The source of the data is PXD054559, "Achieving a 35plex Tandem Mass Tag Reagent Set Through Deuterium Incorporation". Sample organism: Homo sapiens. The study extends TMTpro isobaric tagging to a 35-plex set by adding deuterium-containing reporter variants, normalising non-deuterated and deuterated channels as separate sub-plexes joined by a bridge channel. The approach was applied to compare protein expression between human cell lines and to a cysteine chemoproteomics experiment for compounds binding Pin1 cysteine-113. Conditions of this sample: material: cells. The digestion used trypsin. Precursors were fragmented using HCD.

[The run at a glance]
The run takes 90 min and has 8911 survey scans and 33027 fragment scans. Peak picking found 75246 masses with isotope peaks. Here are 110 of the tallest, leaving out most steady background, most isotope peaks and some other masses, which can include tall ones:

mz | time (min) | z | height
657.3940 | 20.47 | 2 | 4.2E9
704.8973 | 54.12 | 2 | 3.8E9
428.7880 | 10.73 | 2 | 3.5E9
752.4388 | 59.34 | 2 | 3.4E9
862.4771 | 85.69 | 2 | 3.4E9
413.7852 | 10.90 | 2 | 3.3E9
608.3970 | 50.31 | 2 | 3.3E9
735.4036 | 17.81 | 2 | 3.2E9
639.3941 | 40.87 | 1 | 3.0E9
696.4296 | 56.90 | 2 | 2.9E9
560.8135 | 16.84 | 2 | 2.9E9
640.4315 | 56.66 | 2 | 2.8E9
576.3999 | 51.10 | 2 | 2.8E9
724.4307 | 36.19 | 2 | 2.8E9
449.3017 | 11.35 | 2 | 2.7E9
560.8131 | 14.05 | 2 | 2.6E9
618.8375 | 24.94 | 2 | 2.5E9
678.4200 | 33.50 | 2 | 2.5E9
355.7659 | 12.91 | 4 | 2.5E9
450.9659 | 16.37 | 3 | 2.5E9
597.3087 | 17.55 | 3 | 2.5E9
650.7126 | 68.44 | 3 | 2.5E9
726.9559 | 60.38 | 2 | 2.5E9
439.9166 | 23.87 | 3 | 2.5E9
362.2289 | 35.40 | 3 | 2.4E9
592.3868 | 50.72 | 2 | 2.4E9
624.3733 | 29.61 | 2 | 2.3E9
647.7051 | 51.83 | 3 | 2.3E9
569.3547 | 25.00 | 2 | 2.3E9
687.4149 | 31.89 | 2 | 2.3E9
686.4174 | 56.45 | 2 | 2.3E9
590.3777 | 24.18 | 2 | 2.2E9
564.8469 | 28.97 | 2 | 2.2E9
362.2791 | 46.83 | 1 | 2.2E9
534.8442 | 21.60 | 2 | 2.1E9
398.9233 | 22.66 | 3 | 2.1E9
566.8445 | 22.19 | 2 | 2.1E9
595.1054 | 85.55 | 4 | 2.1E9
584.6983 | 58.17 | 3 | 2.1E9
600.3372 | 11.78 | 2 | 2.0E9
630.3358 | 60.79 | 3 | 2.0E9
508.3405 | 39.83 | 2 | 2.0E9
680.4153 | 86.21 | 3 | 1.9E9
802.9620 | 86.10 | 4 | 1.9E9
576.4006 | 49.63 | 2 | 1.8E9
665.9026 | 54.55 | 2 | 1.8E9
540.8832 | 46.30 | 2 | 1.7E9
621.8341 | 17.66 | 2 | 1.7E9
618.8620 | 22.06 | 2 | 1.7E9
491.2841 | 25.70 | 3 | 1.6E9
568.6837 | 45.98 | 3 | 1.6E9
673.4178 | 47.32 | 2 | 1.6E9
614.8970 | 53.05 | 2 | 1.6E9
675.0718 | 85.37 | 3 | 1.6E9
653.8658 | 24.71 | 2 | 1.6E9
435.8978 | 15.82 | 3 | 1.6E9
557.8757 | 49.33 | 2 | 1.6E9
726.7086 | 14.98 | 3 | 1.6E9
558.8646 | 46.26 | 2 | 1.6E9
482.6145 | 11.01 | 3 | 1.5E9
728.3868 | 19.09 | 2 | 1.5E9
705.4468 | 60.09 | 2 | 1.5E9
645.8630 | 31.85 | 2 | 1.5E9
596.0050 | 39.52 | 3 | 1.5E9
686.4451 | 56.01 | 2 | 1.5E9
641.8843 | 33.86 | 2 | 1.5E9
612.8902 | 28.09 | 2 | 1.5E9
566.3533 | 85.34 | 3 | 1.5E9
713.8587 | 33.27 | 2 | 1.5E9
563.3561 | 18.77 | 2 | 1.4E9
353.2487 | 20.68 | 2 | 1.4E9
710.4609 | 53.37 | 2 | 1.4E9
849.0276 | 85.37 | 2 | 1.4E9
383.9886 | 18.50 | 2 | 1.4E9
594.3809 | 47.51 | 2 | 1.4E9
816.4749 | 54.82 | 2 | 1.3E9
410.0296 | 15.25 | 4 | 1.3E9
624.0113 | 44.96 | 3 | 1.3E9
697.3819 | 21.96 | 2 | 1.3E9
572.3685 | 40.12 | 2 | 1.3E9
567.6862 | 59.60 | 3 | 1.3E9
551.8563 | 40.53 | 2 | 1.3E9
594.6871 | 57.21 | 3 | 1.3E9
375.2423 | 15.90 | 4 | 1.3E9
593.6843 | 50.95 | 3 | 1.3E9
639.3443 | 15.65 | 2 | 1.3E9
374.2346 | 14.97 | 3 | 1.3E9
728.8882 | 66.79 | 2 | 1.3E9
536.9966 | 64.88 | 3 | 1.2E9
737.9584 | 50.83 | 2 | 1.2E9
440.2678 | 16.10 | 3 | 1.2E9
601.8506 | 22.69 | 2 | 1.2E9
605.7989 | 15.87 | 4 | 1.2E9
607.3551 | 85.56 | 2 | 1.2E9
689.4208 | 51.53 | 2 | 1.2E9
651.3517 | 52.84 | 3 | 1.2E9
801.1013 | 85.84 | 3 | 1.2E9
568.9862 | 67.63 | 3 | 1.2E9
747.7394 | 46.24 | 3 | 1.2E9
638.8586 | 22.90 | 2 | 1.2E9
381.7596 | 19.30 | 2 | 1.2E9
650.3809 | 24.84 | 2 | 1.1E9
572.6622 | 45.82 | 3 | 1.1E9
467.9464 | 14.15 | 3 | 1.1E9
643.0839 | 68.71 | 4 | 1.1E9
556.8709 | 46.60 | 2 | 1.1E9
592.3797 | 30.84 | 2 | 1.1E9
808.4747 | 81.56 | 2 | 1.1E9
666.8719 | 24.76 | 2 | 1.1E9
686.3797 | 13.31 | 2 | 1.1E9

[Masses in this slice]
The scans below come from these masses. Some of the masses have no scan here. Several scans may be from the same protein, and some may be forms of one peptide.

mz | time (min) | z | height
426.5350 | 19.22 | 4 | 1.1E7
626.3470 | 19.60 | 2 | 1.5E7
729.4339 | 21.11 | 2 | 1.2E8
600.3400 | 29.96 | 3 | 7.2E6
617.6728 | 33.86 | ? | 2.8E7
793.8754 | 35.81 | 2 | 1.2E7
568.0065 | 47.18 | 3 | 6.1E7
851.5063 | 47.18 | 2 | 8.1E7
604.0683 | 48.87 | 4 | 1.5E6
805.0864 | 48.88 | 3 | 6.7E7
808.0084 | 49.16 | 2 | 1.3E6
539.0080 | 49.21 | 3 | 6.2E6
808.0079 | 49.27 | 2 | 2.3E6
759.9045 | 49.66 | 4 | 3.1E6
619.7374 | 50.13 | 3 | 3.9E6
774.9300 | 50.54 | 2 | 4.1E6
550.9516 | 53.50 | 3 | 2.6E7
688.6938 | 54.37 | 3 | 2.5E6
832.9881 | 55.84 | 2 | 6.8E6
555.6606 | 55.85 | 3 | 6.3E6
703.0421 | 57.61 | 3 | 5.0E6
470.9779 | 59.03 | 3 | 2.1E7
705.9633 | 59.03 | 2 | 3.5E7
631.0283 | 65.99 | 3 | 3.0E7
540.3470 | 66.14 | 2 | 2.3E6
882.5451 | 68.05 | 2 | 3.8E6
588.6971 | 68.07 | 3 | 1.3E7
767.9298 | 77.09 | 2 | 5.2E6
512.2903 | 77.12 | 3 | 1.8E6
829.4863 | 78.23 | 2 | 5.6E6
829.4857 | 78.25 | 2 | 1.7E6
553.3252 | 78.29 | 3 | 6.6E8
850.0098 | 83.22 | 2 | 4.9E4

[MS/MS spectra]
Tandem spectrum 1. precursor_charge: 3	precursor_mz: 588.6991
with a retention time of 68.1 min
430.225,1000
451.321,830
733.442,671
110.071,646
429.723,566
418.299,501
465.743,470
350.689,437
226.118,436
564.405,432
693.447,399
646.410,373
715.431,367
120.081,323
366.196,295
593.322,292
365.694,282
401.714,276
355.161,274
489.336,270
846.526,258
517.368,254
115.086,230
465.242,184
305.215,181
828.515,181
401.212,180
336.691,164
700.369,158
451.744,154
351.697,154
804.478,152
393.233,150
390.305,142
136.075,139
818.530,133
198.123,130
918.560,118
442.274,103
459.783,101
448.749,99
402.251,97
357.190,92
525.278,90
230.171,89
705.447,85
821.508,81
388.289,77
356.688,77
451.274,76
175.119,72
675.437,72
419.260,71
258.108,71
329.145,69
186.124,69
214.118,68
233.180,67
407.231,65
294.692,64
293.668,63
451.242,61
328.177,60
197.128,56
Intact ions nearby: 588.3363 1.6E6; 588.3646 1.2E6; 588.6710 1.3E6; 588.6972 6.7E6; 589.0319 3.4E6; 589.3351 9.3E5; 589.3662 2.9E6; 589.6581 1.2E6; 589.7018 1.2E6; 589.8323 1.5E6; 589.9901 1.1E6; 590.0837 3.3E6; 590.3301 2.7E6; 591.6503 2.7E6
Identified fragments:
- intact tag, 305.215
- internal-PQE, 355.161
- a1, 390.305
- y4-H2O²⁺, 402.251
- b1, 418.299
- y5-NH3²⁺, 451.274
- y1, 451.321
- y5²⁺, 459.783
- b2, 517.368
- y2, 564.405
- b3, 646.410
- y3-H2O, 675.437
- y3, 693.447
- a4, 705.447
- b4-H2O, 715.431
- b4, 733.442
- y4-NH3, 804.478
- a5, 818.530
- y4, 821.508
- b5-H2O, 828.515
- b5, 846.526
- y5, 918.560
Sequence: [+304.2071]-LVESLPQEIK[+304.2071] (prob. 0.99)

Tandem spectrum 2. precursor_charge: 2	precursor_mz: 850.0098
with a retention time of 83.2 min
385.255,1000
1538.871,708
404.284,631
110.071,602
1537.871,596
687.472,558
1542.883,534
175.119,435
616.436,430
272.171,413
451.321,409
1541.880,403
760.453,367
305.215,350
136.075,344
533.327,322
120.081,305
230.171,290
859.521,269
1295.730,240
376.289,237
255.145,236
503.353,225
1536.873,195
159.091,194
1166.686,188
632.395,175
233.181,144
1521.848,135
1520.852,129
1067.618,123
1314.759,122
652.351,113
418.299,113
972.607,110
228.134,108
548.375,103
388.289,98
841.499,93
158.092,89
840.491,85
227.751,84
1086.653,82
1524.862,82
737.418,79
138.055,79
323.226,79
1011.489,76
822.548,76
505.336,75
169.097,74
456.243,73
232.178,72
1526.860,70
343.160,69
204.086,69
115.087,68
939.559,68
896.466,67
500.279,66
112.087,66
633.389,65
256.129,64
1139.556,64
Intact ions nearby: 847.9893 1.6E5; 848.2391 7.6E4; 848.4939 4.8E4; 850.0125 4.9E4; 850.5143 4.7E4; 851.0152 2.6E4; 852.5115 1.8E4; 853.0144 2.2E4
Identified fragments:
- imm. R-NH3, 112.087
- y1-NH3, 158.092
- y1, 175.119
- y2-NH3, 255.145
- y2, 272.171
- intact tag, 305.215
- internal-NID, 343.160
- a1, 376.289
- y3, 385.255
- b1, 404.284
- internal-EVQV, 456.243
- y4, 500.279
- a2, 505.336
- b2, 533.327
- b3, 632.395
- b4, 760.453
- y7, 840.491
- precursor-NH3²⁺, 841.499
- b5, 859.521
- y8, 939.559
- b6, 972.607
- y9, 1067.618
- b7, 1086.653
- y10, 1166.686
- y11, 1295.730
- b9, 1314.759
Sequence: [+304.2071]-VEVQVLNIDIPR (prob. 0.99)

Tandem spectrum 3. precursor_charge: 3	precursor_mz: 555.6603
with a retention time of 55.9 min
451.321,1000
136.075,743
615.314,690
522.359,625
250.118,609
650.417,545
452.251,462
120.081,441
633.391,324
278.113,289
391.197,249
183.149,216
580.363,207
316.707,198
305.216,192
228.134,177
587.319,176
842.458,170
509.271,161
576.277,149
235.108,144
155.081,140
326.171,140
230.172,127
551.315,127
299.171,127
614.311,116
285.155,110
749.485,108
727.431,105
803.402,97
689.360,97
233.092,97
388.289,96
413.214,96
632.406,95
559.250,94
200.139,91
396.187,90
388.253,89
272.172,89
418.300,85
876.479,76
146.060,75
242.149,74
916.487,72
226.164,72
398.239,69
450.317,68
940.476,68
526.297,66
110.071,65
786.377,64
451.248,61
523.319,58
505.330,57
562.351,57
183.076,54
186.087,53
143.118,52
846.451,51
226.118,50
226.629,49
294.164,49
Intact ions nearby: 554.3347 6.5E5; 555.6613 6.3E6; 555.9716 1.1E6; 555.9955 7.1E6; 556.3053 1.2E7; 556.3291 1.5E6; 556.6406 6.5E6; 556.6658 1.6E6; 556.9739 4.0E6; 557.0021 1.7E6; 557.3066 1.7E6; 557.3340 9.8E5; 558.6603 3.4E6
Identified fragments:
- imm. Y, 136.075
- internal-QG, 186.087
- internal-IN-CO, 200.139
- y1²⁺, 226.164
- internal-IN, 228.134
- internal-IQ, 242.149
- a2, 250.118
- b2, 278.113
- internal-GIN, 285.155
- internal-IQG, 299.171
- intact tag, 305.216
- b3, 391.197
- internal-GINL, 398.239
- internal-QGIN, 413.214
- y1, 451.321
- y2-NH3, 505.330
- y2, 522.359
- b5-NH3, 559.250
- b5, 576.277
- y3-H2O, 632.406
- y3-NH3, 633.391
- y3, 650.417
- b6, 689.360
- y4, 749.485
- b7-NH3, 786.377
- b7, 803.402
- b8, 916.487
Sequence: NYIQGINLVQAK[+304.2071] (prob. 0.99)

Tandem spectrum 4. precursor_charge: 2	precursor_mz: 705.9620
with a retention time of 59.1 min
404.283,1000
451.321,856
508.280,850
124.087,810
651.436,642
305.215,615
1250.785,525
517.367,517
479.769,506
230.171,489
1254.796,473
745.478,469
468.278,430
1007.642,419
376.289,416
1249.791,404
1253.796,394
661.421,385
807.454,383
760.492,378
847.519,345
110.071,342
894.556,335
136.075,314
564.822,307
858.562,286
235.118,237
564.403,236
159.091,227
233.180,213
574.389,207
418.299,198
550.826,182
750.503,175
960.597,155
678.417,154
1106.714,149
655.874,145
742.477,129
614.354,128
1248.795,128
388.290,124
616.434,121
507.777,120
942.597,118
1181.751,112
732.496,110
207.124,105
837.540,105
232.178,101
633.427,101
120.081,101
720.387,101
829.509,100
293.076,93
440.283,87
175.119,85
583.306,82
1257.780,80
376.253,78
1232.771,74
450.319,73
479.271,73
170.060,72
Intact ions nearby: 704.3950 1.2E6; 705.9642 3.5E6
Identified fragments:
- intact tag, 305.215
- a1, 376.289
- b1, 404.283
- y1, 451.321
- b2, 517.367
- y2, 564.403
- b3, 574.389
- y3-H2O, 633.427
- y3, 651.436
- b4, 661.421
- y4-H2O, 732.496
- b5-H2O, 742.477
- y4, 750.503
- b5, 760.492
- b6-H2O, 829.509
- y5, 837.540
- b6, 847.519
- y6, 894.556
- b7-H2O, 942.597
- b7, 960.597
- y7, 1007.642
Sequence: [+304.2071]-VLGSVSLK[+304.2071] (prob. 0.99)

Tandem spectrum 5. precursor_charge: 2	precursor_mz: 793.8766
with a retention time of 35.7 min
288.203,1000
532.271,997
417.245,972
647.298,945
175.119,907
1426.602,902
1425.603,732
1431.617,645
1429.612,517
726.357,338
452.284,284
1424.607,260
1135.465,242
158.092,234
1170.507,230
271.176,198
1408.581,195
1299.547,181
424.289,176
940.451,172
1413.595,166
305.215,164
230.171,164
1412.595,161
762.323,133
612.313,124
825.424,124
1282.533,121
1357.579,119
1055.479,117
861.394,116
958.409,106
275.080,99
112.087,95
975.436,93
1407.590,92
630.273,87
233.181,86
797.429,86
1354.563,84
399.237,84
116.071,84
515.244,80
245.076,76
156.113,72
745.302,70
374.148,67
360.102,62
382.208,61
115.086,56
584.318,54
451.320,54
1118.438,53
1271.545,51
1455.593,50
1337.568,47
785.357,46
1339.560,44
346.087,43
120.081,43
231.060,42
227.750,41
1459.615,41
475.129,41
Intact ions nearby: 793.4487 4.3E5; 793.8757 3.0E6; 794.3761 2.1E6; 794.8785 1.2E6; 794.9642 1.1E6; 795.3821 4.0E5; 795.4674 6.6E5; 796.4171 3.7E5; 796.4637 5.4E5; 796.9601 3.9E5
Identified fragments:
- imm. R-NH3, 112.087
- imm. F, 120.081
- y1-NH3, 158.092
- y1, 175.119
- internal-DD, 231.060
- internal-DE, 245.076
- y2-NH3, 271.176
- internal-C[+57.0215]N, 275.080
- y2, 288.203
- intact tag, 305.215
- internal-DDD, 346.087
- internal-DDE, 360.102
- internal-C[+57.0215]NV, 374.148
- y3-H2O, 399.237
- y3, 417.245
- a1, 424.289
- b1, 452.284
- internal-DDDE, 475.129
- y4-NH3, 515.244
- y4, 532.271
- a2, 584.318
- b2, 612.313
- y5-NH3, 630.273
- y5, 647.298
- b3, 726.357
- y6-NH3, 745.302
- y6, 762.323
- precursor-NH3²⁺, 785.357
- a4, 797.429
- b4, 825.424
- y7, 861.394
- b5, 940.451
- y8-NH3, 958.409
- y8, 975.436
- b6, 1055.479
- y9-NH3, 1118.438
- y9, 1135.465
- b7, 1170.507
- a8, 1271.545
- b8, 1299.547
Sequence: [+304.2071]-FC[+57.0215]NVDDDELR (prob. 0.99)

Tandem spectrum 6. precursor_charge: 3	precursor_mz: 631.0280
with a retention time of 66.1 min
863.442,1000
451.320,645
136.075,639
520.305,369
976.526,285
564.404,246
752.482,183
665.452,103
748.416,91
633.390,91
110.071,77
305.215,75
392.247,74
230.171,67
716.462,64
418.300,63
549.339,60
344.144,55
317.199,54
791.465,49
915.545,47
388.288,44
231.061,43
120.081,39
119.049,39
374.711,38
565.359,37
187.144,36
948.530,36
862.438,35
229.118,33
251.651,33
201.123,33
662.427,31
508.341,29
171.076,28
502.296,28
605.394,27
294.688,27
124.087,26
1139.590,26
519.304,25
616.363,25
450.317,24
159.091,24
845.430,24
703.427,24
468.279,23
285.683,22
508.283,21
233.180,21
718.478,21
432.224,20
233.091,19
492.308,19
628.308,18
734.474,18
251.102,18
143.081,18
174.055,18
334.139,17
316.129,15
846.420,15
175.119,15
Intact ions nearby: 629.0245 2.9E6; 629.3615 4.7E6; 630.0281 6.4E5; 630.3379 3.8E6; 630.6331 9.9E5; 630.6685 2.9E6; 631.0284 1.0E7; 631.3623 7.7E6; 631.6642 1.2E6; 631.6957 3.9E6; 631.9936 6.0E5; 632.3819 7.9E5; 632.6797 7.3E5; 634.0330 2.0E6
Identified fragments:
- imm. Y, 136.075
- internal-ID-CO, 201.123
- internal-ID, 229.118
- internal-DD, 231.061
- internal-YS-H2O, 233.091
- internal-YS, 251.102
- intact tag, 305.215
- internal-IDD, 344.144
- b1, 392.247
- y1, 451.320
- a2, 492.308
- b2-H2O, 502.296
- b2, 520.305
- y2, 564.404
- a3, 605.394
- b3-NH3, 616.363
- b3, 633.390
- y3, 665.452
- y4-H2O, 734.474
- b4, 748.416
- y4, 752.482
- b5-H2O, 845.430
- b5-NH3, 846.420
- b5, 863.442
- y5, 915.545
- a6, 948.530
- b6, 976.526
- b7, 1139.590
Sequence: [+304.2071]-SQIDDLYSTIK[+304.2071] (prob. 0.99)

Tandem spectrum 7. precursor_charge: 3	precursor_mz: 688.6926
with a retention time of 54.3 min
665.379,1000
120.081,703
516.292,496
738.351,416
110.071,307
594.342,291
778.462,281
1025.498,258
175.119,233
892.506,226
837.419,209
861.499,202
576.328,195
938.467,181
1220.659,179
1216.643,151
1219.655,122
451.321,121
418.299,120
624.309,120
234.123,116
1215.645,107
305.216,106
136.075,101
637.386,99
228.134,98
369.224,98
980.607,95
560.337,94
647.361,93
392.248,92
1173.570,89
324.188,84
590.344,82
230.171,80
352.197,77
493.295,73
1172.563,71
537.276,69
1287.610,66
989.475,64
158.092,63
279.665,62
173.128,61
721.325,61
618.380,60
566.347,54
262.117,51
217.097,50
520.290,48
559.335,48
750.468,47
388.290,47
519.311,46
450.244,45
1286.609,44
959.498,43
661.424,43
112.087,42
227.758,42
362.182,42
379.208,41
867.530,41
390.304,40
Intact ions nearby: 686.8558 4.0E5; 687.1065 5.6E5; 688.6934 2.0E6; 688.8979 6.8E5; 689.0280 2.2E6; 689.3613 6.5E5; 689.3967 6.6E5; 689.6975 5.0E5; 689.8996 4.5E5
Identified fragments:
- imm. R-NH3, 112.087
- imm. F, 120.081
- y1-NH3, 158.092
- y1, 175.119
- internal-IN, 228.134
- internal-NF-CO, 234.123
- internal-NF, 262.117
- intact tag, 305.216
- y3-NH3, 362.182
- y3, 379.208
- b1, 392.248
- y4, 450.244
- b2, 493.295
- y5, 537.276
- a3, 566.347
- b3-H2O, 576.328
- b3, 594.342
- y6, 624.309
- a4, 637.386
- b4-H2O, 647.361
- b4, 665.379
- y7-NH3, 721.325
- y7, 738.351
- a5, 750.468
- b5, 778.462
- y8, 837.419
- b6, 892.506
- y9, 938.467
- y10, 1025.498
- y11, 1172.563
- y11 M+1, 1173.570
- y12, 1286.609
- y12 M+1, 1287.610
Sequence: [+304.2071]-STTAINFSTVNSSAGFR (prob. 0.99)

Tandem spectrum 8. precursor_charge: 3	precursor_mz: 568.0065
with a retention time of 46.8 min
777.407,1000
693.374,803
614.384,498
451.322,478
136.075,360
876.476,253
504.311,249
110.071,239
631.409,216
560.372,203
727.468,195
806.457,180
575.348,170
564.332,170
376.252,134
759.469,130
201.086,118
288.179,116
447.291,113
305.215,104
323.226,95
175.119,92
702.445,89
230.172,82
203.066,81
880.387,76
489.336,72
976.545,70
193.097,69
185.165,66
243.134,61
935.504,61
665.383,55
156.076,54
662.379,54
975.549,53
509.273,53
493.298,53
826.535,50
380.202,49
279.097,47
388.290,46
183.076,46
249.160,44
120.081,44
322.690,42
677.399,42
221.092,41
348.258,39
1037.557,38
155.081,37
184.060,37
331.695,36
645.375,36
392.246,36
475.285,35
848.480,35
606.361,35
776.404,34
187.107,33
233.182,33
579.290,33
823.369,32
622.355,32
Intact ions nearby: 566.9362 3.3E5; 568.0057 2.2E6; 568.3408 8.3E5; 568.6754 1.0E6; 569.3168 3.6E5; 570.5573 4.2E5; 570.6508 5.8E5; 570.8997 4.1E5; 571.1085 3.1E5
Identified fragments:
- imm. Y, 136.075
- internal-SD, 203.066
- intact tag, 305.215
- a1, 348.258
- b1, 376.252
- b2, 447.291
- y1, 451.322
- b3, 504.311
- y7²⁺, 564.332
- b4, 575.348
- y2, 614.384
- b5, 662.379
- y3, 727.468
- b6, 777.407
- y4, 826.535
- a7, 848.480
- b7, 876.476
- b8, 975.549
Sequence: [+304.2071]-AAGASDVVLYK[+304.2071] (prob. 0.99)

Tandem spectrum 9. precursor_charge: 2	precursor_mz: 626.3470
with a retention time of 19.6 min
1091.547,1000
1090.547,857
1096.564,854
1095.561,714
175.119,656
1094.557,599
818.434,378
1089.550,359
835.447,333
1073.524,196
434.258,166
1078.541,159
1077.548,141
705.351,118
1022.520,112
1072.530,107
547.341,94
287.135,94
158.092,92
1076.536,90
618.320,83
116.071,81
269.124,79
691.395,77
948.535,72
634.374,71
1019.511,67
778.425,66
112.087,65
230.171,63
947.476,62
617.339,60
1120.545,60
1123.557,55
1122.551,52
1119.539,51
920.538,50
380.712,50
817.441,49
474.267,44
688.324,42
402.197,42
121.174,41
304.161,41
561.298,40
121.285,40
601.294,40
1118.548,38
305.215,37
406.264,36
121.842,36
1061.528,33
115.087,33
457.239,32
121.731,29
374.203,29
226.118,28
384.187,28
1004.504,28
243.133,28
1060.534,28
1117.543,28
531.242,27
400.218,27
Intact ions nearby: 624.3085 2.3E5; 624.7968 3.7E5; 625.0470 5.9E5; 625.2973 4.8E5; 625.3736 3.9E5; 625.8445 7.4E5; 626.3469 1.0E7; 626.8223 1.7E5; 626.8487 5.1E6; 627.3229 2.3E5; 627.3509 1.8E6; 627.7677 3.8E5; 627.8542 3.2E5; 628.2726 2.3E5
Identified fragments:
- imm. R-NH3, 112.087
- y1-NH3, 158.092
- y1, 175.119
- y2-NH3, 287.135
- y2, 304.161
- intact tag, 305.215
- y3-NH3, 400.218
- a1, 406.264
- b1, 434.258
- y4-NH3, 457.239
- y4, 474.267
- b2, 547.341
- y5, 561.298
- y6-NH3, 601.294
- precursor-H2O²⁺, 617.339
- y6, 618.320
- b3, 634.374
- y7-NH3, 688.324
- b4, 691.395
- y7, 705.351
- b5, 778.425
- b6-H2O, 817.441
- y8, 818.434
- b6, 835.447
- a7, 920.538
- b7, 948.535
Sequence: [+304.2071]-ELSGSGLER (prob. 0.99)

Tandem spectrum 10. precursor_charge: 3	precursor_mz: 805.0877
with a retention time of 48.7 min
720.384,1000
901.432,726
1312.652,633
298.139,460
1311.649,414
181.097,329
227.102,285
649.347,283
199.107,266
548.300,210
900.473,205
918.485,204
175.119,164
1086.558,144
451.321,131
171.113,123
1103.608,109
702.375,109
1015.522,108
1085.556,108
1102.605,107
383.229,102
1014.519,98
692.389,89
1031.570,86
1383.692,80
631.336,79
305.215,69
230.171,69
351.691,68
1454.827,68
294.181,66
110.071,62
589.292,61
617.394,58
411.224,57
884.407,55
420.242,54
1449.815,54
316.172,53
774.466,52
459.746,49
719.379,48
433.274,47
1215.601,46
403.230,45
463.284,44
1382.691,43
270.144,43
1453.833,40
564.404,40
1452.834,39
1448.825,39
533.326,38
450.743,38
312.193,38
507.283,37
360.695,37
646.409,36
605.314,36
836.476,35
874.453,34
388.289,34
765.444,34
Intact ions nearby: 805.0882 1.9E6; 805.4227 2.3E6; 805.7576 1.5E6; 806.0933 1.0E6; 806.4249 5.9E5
Identified fragments:
- internal-PT-CO, 171.113
- y1, 175.119
- internal-PT-H2O, 181.097
- internal-PT, 199.107
- internal-PE, 227.102
- internal-TAP, 270.144
- internal-PTL-H2O, 294.181
- internal-APE, 298.139
- intact tag, 305.215
- internal-PTL, 312.193
- internal-APTL, 383.229
- y3, 403.230
- internal-LAPE, 411.224
- b2, 433.274
- b3, 548.300
- y5, 589.292
- b4-H2O, 631.336
- b4, 649.347
- a5, 692.389
- b5-H2O, 702.375
- b5, 720.384
- y17-NH3²⁺, 874.453
- y8-NH3, 884.407
- b7-H2O, 900.473
- y8, 901.432
- b7, 918.485
- y9, 1014.519
- y9 M+1, 1015.522
- b8, 1031.570
- y10, 1085.556
- y10 M+1, 1086.558
- b9, 1102.605
- b9 M+1, 1103.608
- y12, 1311.649
- y12 M+1, 1312.652
- y13, 1382.691
Sequence: [+304.2071]-GADTAPTLAPEALPSQGEVER (prob. 0.99)

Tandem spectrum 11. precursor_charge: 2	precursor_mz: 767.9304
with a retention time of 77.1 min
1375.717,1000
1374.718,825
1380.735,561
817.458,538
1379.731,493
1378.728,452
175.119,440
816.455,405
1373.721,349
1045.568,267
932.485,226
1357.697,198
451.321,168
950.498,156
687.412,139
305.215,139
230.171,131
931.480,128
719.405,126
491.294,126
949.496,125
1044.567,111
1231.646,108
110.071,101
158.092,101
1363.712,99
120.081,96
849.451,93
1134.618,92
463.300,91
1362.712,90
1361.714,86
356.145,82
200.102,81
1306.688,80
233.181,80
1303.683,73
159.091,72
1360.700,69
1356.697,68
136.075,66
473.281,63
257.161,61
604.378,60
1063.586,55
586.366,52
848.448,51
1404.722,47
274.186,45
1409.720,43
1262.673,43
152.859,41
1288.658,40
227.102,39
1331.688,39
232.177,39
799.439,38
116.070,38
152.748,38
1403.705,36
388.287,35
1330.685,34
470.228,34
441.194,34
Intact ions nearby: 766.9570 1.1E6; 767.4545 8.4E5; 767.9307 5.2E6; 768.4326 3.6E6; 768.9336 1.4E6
Identified fragments:
- y1-NH3, 158.092
- imm. W, 159.091
- y1, 175.119
- y2-NH3, 257.161
- y2, 274.186
- intact tag, 305.215
- a1, 463.300
- y4, 473.281
- b1, 491.294
- y5, 586.366
- b2, 604.378
- y6, 687.412
- b3, 719.405
- y7, 816.455
- b4, 848.448
- y8, 931.480
- b5, 949.496
- y9, 1044.567
Sequence: [+304.2071]-WLDETLAQVR (prob. 0.99)

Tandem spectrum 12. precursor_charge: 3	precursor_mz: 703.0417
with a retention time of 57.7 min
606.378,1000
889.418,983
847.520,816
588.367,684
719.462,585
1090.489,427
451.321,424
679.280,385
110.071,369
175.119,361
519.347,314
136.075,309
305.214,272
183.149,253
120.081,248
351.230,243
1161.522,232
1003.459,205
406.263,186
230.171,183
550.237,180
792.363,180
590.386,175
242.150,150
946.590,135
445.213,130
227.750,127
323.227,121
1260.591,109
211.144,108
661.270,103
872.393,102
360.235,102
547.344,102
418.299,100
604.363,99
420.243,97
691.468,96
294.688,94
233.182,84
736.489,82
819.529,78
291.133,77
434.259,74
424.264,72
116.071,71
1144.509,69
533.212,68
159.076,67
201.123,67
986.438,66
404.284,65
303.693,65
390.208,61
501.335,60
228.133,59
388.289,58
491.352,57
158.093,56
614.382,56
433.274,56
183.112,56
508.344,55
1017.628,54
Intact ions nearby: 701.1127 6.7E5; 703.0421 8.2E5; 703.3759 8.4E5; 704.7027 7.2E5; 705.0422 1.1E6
Identified fragments:
- y1-NH3, 158.093
- internal-AS, 159.076
- y1, 175.119
- internal-LS-H2O, 183.112
- internal-PI-CO, 183.149
- internal-LS, 201.123
- internal-PI, 211.144
- internal-QV, 228.133
- internal-LQ, 242.150
- intact tag, 305.214
- y3, 390.208
- b1, 406.263
- y7²⁺, 445.213
- a2, 491.352
- b2-H2O, 501.335
- b2, 519.347
- y4-NH3, 533.212
- y4, 550.237
- b3-H2O, 588.367
- b3, 606.378
- y5-H2O, 661.270
- y5, 679.280
- a4, 691.468
- b4, 719.462
- y6, 792.363
- a5, 819.529
- b5, 847.520
- y7-NH3, 872.393
- y7, 889.418
- b6, 946.590
- y8-NH3, 986.438
- y8, 1003.459
- b7, 1017.628
- y9, 1090.489
- y10-NH3, 1144.509
- y10, 1161.522
- y11, 1260.591
Sequence: [+304.2071]-TLSLQVASNPIEC[+57.0215]SQR (prob. 0.99)

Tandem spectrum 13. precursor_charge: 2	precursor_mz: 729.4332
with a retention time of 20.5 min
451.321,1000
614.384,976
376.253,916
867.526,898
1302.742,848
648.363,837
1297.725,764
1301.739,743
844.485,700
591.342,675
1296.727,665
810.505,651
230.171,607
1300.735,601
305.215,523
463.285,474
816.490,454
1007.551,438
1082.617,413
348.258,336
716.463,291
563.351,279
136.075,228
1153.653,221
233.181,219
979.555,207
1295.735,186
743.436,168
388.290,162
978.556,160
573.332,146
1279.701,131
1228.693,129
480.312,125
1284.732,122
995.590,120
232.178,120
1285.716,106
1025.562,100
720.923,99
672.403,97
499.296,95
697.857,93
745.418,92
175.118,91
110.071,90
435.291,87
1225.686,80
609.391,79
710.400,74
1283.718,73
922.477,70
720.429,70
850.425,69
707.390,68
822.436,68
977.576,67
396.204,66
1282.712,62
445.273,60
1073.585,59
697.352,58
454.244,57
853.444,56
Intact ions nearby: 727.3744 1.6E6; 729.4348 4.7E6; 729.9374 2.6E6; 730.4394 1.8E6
Identified fragments:
- imm. Y, 136.075
- intact tag, 305.215
- a1, 348.258
- b1, 376.253
- a2, 435.291
- b2-H2O, 445.273
- y1, 451.321
- b2, 463.285
- a3, 563.351
- b3-H2O, 573.332
- b3, 591.342
- y2, 614.384
- b4, 648.363
- precursor-H2O²⁺, 720.429
- precursor-NH3²⁺, 720.923
- b5, 745.418
- y4, 810.505
- a6, 816.490
- b6, 844.485
- y5, 867.526
- y6-NH3, 978.556
- a7, 979.555
- y6, 995.590
- b7, 1007.551
- y7, 1082.617
Sequence: [+304.2071]-ASQGPVYK[+304.2071] (prob. 0.99)

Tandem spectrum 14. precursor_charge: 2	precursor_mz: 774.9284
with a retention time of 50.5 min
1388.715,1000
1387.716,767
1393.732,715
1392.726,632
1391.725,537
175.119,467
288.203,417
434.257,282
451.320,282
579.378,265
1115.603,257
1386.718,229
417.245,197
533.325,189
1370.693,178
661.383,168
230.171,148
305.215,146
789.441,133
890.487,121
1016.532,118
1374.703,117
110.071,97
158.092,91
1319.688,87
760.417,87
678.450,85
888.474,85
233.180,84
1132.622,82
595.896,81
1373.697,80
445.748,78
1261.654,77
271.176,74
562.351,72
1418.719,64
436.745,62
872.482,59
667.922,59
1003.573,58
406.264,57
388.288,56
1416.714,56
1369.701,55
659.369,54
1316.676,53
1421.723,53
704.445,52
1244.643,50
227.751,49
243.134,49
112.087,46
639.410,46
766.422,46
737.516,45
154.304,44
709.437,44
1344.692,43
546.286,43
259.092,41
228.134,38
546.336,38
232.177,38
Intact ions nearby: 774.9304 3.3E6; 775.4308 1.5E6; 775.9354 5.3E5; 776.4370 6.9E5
Identified fragments:
- imm. R-NH3, 112.087
- y1-NH3, 158.092
- y1, 175.119
- y2-NH3, 271.176
- y2, 288.203
- intact tag, 305.215
- a1, 406.264
- y3, 417.245
- b1, 434.257
- b2, 533.325
- y4, 546.286
- y5, 659.369
- b3, 661.383
- y6, 760.417
- precursor-NH3²⁺, 766.422
- b4, 789.441
- b5-H2O, 872.482
- y7, 888.474
- b5, 890.487
- b6, 1003.573
- y8, 1016.532
- y9, 1115.603
- b7, 1132.622
- b8, 1261.654
Sequence: [+304.2071]-EVQQTLEELR (prob. 0.99)

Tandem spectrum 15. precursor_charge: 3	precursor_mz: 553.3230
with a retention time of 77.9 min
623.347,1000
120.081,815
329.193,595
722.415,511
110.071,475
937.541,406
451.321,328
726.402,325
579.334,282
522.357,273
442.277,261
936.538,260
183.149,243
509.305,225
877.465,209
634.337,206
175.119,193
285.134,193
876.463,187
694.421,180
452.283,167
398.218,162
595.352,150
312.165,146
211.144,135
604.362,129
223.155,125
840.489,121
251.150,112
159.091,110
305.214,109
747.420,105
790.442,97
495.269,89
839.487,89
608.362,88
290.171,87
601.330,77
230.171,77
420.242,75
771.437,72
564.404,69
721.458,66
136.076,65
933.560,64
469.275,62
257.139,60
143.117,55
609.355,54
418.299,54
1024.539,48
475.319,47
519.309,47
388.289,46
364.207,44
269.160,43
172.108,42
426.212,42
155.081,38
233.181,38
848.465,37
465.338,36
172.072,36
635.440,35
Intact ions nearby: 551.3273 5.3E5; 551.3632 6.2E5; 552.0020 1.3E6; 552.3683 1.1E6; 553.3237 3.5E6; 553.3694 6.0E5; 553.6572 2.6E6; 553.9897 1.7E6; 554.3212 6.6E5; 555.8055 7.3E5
Identified fragments:
- imm. H, 110.071
- imm. F, 120.081
- internal-PG, 155.081
- internal-GN, 172.072
- y1, 175.119
- internal-PI-CO, 183.149
- internal-PI, 211.144
- internal-HI-CO, 223.155
- internal-HI, 251.150
- internal-FH-CO, 257.139
- internal-FH, 285.134
- y5²⁺, 290.171
- intact tag, 305.214
- y3-NH3, 312.165
- y3, 329.193
- internal-IFH, 398.218
- y4, 442.277
- b1, 452.283
- internal-PIFH, 495.269
- b2, 509.305
- y5, 579.334
- a3, 595.352
- b3, 623.347
- a4, 694.421
- b4, 722.415
- y6, 726.402
- y7, 839.487
- y8, 936.538
Sequence: [+304.2071]-FGNVPIFHIPGR (prob. 0.99)

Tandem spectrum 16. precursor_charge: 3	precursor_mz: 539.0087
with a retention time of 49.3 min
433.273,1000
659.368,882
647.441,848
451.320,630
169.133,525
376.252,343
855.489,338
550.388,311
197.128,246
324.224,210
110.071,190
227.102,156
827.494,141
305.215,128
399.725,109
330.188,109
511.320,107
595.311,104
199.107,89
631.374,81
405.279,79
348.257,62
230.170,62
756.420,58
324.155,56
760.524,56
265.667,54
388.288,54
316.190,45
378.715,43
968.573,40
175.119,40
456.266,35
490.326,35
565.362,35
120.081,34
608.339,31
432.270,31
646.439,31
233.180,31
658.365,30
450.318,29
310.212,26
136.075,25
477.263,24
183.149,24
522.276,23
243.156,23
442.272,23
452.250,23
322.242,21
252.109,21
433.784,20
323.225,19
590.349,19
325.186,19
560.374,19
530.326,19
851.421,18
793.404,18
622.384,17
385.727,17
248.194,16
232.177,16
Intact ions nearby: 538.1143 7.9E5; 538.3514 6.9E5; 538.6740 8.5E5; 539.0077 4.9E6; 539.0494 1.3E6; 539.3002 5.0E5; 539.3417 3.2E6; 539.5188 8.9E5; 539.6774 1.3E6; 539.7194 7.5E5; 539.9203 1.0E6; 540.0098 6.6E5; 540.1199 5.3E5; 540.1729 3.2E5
Identified fragments:
- internal-PV-CO, 169.133
- internal-PV, 197.128
- internal-PE-CO, 199.107
- internal-PE, 227.102
- intact tag, 305.215
- internal-PVI, 310.212
- internal-PEP, 324.155
- y3²⁺, 324.224
- a1, 405.279
- b1, 433.273
- y1, 451.320
- b2, 530.326
- y2, 550.388
- a3, 631.374
- y3, 647.441
- b3, 659.368
- b4, 756.420
- y4, 760.524
- a5, 827.494
- b5, 855.489
- b6, 968.573
Sequence: [+304.2071]-QPEPVIPVK[+304.2071] (prob. 0.99)

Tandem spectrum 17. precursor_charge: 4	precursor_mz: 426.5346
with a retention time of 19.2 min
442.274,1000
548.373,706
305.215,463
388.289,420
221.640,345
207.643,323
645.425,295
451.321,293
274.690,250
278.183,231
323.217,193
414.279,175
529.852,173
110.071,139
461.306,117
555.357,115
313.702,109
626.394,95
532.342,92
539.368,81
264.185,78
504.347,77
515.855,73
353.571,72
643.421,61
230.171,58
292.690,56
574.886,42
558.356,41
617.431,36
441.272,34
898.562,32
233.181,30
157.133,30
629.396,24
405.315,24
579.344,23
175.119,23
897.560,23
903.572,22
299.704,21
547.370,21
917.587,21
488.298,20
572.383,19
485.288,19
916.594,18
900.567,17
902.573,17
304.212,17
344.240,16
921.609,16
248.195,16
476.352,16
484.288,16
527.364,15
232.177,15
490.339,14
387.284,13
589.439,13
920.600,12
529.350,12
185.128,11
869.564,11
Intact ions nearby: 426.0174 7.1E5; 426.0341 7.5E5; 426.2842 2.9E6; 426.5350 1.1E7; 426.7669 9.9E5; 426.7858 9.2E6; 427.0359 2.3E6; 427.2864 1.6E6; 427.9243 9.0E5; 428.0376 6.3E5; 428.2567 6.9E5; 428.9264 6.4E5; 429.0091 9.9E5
Identified fragments:
- imm. H, 110.071
- internal-LA-CO, 157.133
- internal-LA, 185.128
- b1²⁺, 221.640
- y2²⁺, 274.690
- b2²⁺, 278.183
- intact tag, 305.215
- b3²⁺, 313.702
- y3²⁺, 323.217
- b4³⁺, 353.571
- a1, 414.279
- b1, 442.274
- y1, 451.321
- internal-AK[+304.2071]-CO, 476.352
- internal-AK[+304.2071], 504.347
- a2, 527.364
- b4²⁺, 529.852
- y4²⁺, 539.368
- y2, 548.373
- b2, 555.357
- y5²⁺, 574.886
- internal-LAK[+304.2071], 617.431
- b3, 626.394
- y3, 645.425
Sequence: [+304.2071]-HLAK[+304.2071]PPK[+304.2071] (prob. 0.99)

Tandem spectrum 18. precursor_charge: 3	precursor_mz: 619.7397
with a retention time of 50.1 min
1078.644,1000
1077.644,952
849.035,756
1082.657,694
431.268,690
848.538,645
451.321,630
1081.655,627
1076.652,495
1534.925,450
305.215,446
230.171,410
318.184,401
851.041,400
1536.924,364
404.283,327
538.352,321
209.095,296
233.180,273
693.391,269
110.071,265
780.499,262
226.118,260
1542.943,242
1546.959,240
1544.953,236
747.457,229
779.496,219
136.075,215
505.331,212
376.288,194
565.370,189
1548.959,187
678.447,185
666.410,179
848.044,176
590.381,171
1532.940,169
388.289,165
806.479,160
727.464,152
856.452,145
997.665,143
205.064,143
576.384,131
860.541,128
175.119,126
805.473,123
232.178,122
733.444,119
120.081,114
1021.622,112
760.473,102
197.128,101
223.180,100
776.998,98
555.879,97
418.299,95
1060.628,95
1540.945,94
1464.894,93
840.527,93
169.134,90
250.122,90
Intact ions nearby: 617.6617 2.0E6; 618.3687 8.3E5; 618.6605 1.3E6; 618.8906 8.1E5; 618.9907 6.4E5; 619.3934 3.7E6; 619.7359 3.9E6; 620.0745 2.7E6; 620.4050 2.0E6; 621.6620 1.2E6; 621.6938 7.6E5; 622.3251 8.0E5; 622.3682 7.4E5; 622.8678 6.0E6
Identified fragments:
- intact tag, 305.215
- y1, 451.321
- y3, 565.370
- b5²⁺, 590.381
- y4, 678.447
Sequence: [+304.2071]-K[+304.2071]LSLELGGK[+304.2071] (prob. 0.55); anything else (prob. 0.45)

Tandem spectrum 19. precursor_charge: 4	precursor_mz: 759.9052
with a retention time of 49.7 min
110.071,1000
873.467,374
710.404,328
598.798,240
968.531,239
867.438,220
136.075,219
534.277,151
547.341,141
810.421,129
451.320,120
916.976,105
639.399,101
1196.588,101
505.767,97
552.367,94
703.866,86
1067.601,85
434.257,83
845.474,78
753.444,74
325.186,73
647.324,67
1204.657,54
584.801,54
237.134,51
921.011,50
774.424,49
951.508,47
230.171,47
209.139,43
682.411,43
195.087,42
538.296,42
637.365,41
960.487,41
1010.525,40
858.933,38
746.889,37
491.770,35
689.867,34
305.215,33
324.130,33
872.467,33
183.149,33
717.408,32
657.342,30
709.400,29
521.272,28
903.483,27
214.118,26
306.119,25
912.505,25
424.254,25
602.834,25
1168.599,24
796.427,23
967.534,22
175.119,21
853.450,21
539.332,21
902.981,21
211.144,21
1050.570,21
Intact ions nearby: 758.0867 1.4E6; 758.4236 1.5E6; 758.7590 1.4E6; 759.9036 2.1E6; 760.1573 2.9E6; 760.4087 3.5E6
Identified fragments:
- imm. H, 110.071
- imm. Y, 136.075
- internal-PL-CO, 183.149
- internal-HG, 195.087
- internal-VH-CO, 209.139
- internal-PL, 211.144
- internal-NV, 214.118
- internal-VH, 237.134
- intact tag, 305.215
- internal-HGE-H2O, 306.119
- internal-HGE, 324.130
- internal-PLN, 325.186
- internal-PLNV, 424.254
- b1, 434.257
- y1, 451.320
- b5²⁺, 505.767
- b6²⁺, 534.277
- internal-PLNVN, 538.296
- b2, 547.341
- y2, 552.367
- b7²⁺, 598.798
- y8²⁺, 602.834
- internal-PLNVNV, 637.365
- y3, 639.399
- b8²⁺, 647.324
- b14³⁺, 657.342
- a3, 682.411
- b9²⁺, 703.866
- b3, 710.404
- y4, 753.444
- b11²⁺, 810.421
- a4, 845.474
- b12-NH3²⁺, 858.933
- b12²⁺, 867.438
- b4, 873.467
- y14-NH3²⁺, 912.505
- b13²⁺, 916.976
- y14²⁺, 921.011
- y6-NH3, 951.508
- y6, 968.531
- b5, 1010.525
- y7-NH3, 1050.570
- y7, 1067.601
- a7, 1168.599
- b7, 1196.588
- y8, 1204.657
Sequence: [+304.2071]-ELYYHGEPLNVNVHVTNNSTK[+304.2071] (prob. 0.99)

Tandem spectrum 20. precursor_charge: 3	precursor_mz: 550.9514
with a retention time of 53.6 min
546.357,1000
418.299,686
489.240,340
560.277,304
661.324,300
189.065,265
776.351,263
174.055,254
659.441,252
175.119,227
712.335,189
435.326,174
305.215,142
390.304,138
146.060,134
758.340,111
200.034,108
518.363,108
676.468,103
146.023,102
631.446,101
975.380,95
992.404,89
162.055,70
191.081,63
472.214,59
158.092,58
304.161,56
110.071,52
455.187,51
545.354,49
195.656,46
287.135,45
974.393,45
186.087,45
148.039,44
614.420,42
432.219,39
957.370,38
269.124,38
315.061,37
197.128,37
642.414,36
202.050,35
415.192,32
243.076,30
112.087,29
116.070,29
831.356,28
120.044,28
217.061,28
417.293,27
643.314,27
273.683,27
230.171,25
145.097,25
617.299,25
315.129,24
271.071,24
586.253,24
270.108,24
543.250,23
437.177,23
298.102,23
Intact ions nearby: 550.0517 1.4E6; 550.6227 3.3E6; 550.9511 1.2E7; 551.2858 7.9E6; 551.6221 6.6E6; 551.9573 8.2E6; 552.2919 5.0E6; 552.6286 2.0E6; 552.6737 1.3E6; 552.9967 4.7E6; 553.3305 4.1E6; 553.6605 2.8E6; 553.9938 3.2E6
Identified fragments: -
Sequence: unidentified

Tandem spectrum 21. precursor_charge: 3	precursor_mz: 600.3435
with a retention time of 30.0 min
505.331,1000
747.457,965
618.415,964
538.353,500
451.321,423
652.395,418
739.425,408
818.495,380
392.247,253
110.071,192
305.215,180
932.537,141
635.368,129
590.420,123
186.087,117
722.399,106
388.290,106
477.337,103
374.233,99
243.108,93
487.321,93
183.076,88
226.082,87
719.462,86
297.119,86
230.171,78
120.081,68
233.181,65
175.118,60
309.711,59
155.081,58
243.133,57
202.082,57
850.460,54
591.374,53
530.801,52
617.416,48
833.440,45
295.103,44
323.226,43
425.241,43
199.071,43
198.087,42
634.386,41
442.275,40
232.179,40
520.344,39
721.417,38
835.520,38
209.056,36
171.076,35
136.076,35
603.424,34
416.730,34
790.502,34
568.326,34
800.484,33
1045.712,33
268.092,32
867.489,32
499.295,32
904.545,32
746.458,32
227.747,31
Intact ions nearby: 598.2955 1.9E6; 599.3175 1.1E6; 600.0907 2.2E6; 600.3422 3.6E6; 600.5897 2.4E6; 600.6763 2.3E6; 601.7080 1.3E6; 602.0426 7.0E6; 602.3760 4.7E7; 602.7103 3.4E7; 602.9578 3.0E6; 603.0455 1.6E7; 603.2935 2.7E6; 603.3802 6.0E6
Identified fragments:
- internal-AN, 186.087
- internal-SN, 202.082
- internal-NQ, 243.108
- internal-IE, 243.133
- intact tag, 305.215
- b1, 392.247
- y5-H2O²⁺, 425.241
- y1, 451.321
- a2, 477.337
- b2-H2O, 487.321
- b2, 505.331
- y2-H2O, 520.344
- y2, 538.353
- a3, 590.420
- b3, 618.415
- y3-H2O, 634.386
- y3-NH3, 635.368
- y3, 652.395
- a4, 719.462
- y4-H2O, 721.417
- y4-NH3, 722.399
- y4, 739.425
- b4, 747.457
- a5, 790.502
- b5-H2O, 800.484
- b5, 818.495
- y5-NH3, 850.460
- y5, 867.489
- a6, 904.545
- b6, 932.537
Sequence: [+304.2071]-SLIEANQSNSK[+304.2071] (prob. 0.99)

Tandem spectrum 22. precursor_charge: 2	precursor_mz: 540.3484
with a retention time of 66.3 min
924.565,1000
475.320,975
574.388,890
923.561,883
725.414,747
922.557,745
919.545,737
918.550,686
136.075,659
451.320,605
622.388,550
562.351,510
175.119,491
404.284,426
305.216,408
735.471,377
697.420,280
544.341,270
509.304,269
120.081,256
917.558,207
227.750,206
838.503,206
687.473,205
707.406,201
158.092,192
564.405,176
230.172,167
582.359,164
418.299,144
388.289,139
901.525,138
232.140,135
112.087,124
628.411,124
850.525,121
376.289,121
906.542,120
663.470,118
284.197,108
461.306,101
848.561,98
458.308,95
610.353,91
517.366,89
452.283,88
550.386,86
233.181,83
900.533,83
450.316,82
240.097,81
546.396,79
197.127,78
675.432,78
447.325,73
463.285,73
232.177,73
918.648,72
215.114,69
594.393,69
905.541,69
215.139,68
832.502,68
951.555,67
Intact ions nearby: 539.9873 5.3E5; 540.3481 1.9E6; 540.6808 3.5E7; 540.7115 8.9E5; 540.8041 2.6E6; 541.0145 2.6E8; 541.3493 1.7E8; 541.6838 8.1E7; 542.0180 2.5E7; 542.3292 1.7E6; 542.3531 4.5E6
Identified fragments:
- imm. R-NH3, 112.087
- imm. F, 120.081
- y1-NH3, 158.092
- y1, 175.119
- y2-NH3, 215.114
- y2, 232.140
- intact tag, 305.216
- b1, 452.283
- y4, 458.308
- b2, 509.304
- a3, 594.393
- b3, 622.388
- y6, 628.411
- b4, 735.471
- b5, 848.561
Sequence: [+304.2071]-FGILIGR (prob. 0.98)

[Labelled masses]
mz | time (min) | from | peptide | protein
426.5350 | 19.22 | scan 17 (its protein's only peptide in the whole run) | [+304.2071]-HLAK[+304.2071]PPK[+304.2071] | DIP2A (rests on one peptide)
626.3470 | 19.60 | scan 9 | [+304.2071]-ELSGSGLER | COG8
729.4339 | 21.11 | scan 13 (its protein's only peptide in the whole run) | [+304.2071]-ASQGPVYK[+304.2071] | CARHSP1 (rests on one peptide)
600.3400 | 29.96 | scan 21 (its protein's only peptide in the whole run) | [+304.2071]-SLIEANQSNSK[+304.2071] | EXPH5 (rests on one peptide)
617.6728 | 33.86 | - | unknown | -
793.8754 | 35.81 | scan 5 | [+304.2071]-FC[+57.0215]NVDDDELR | CAND1
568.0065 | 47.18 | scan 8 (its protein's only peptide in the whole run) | [+304.2071]-AAGASDVVLYK[+304.2071] | FARSB (rests on one peptide)
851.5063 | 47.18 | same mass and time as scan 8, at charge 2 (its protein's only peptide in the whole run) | [+304.2071]-AAGASDVVLYK[+304.2071] | FARSB (rests on one peptide)
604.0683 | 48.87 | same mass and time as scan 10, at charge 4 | [+304.2071]-GADTAPTLAPEALPSQGEVER | PELP1
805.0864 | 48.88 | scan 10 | [+304.2071]-GADTAPTLAPEALPSQGEVER | PELP1
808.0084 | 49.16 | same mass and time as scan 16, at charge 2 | [+304.2071]-QPEPVIPVK[+304.2071] | DHX38
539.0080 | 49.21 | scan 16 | [+304.2071]-QPEPVIPVK[+304.2071] | DHX38
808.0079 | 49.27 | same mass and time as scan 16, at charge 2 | [+304.2071]-QPEPVIPVK[+304.2071] | DHX38
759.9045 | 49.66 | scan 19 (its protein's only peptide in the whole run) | [+304.2071]-ELYYHGEPLNVNVHVTNNSTK[+304.2071] | ARRB2 (rests on one peptide)
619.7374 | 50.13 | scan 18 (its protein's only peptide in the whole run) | [+304.2071]-K[+304.2071]LSLELGGK[+304.2071] (uncertain) | ALDH8A1, if the peptide is right (rests on one peptide)
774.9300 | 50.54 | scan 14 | [+304.2071]-EVQQTLEELR | SRBD1
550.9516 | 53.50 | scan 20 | unknown | -
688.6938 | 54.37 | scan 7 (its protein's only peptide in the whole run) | [+304.2071]-STTAINFSTVNSSAGFR | CCDC88A (rests on one peptide)
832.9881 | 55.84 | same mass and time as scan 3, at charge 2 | NYIQGINLVQAK[+304.2071] | MRPL12
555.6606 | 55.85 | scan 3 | NYIQGINLVQAK[+304.2071] | MRPL12
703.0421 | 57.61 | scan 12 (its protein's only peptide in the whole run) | [+304.2071]-TLSLQVASNPIEC[+57.0215]SQR | NFATC1 (rests on one peptide)
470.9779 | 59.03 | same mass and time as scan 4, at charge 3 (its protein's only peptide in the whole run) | [+304.2071]-VLGSVSLK[+304.2071] | PEX3 (rests on one peptide)
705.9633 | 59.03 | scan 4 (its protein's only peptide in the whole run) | [+304.2071]-VLGSVSLK[+304.2071] | PEX3 (rests on one peptide)
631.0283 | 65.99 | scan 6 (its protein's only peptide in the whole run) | [+304.2071]-SQIDDLYSTIK[+304.2071] | ACSL1 (rests on one peptide)
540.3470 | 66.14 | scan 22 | [+304.2071]-FGILIGR | PELP1
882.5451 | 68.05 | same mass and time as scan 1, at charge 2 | [+304.2071]-LVESLPQEIK[+304.2071] | MRPL12
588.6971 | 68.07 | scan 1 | [+304.2071]-LVESLPQEIK[+304.2071] | MRPL12
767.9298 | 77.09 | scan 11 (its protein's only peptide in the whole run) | [+304.2071]-WLDETLAQVR | KLHL8 (rests on one peptide)
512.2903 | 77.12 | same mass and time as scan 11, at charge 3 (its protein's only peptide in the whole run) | [+304.2071]-WLDETLAQVR | KLHL8 (rests on one peptide)
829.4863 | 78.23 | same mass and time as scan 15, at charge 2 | [+304.2071]-FGNVPIFHIPGR | DHX38
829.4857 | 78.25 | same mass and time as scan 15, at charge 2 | [+304.2071]-FGNVPIFHIPGR | DHX38
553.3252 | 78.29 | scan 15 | [+304.2071]-FGNVPIFHIPGR | DHX38
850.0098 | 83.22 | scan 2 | [+304.2071]-VEVQVLNIDIPR | SRBD1

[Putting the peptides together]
- Scans 1 and 3: 2 peptides of Large ribosomal subunit protein bL12m (MRPL12, P52815). These scans cover residues 151-162 and 164-173 of its 198 residues.
- Scans 2 and 14: 2 peptides of S1 RNA-binding domain-containing protein 1 (SRBD1, Q8N5C6). These scans cover residues 263-272 and 973-984 of its 995 residues.
- Scans 10 and 22: 2 peptides of Proline-, glutamic acid- and leucine-rich protein 1 (PELP1, Q8IZL8). These scans cover residues 394-400 and 1019-1039 of its 1130 residues.
- Scans 15 and 16: 2 peptides of Pre-mRNA-splicing factor ATP-dependent RNA helicase PRP16 (DHX38, Q92620). These scans cover residues 426-434 and 696-707 of its 1227 residues.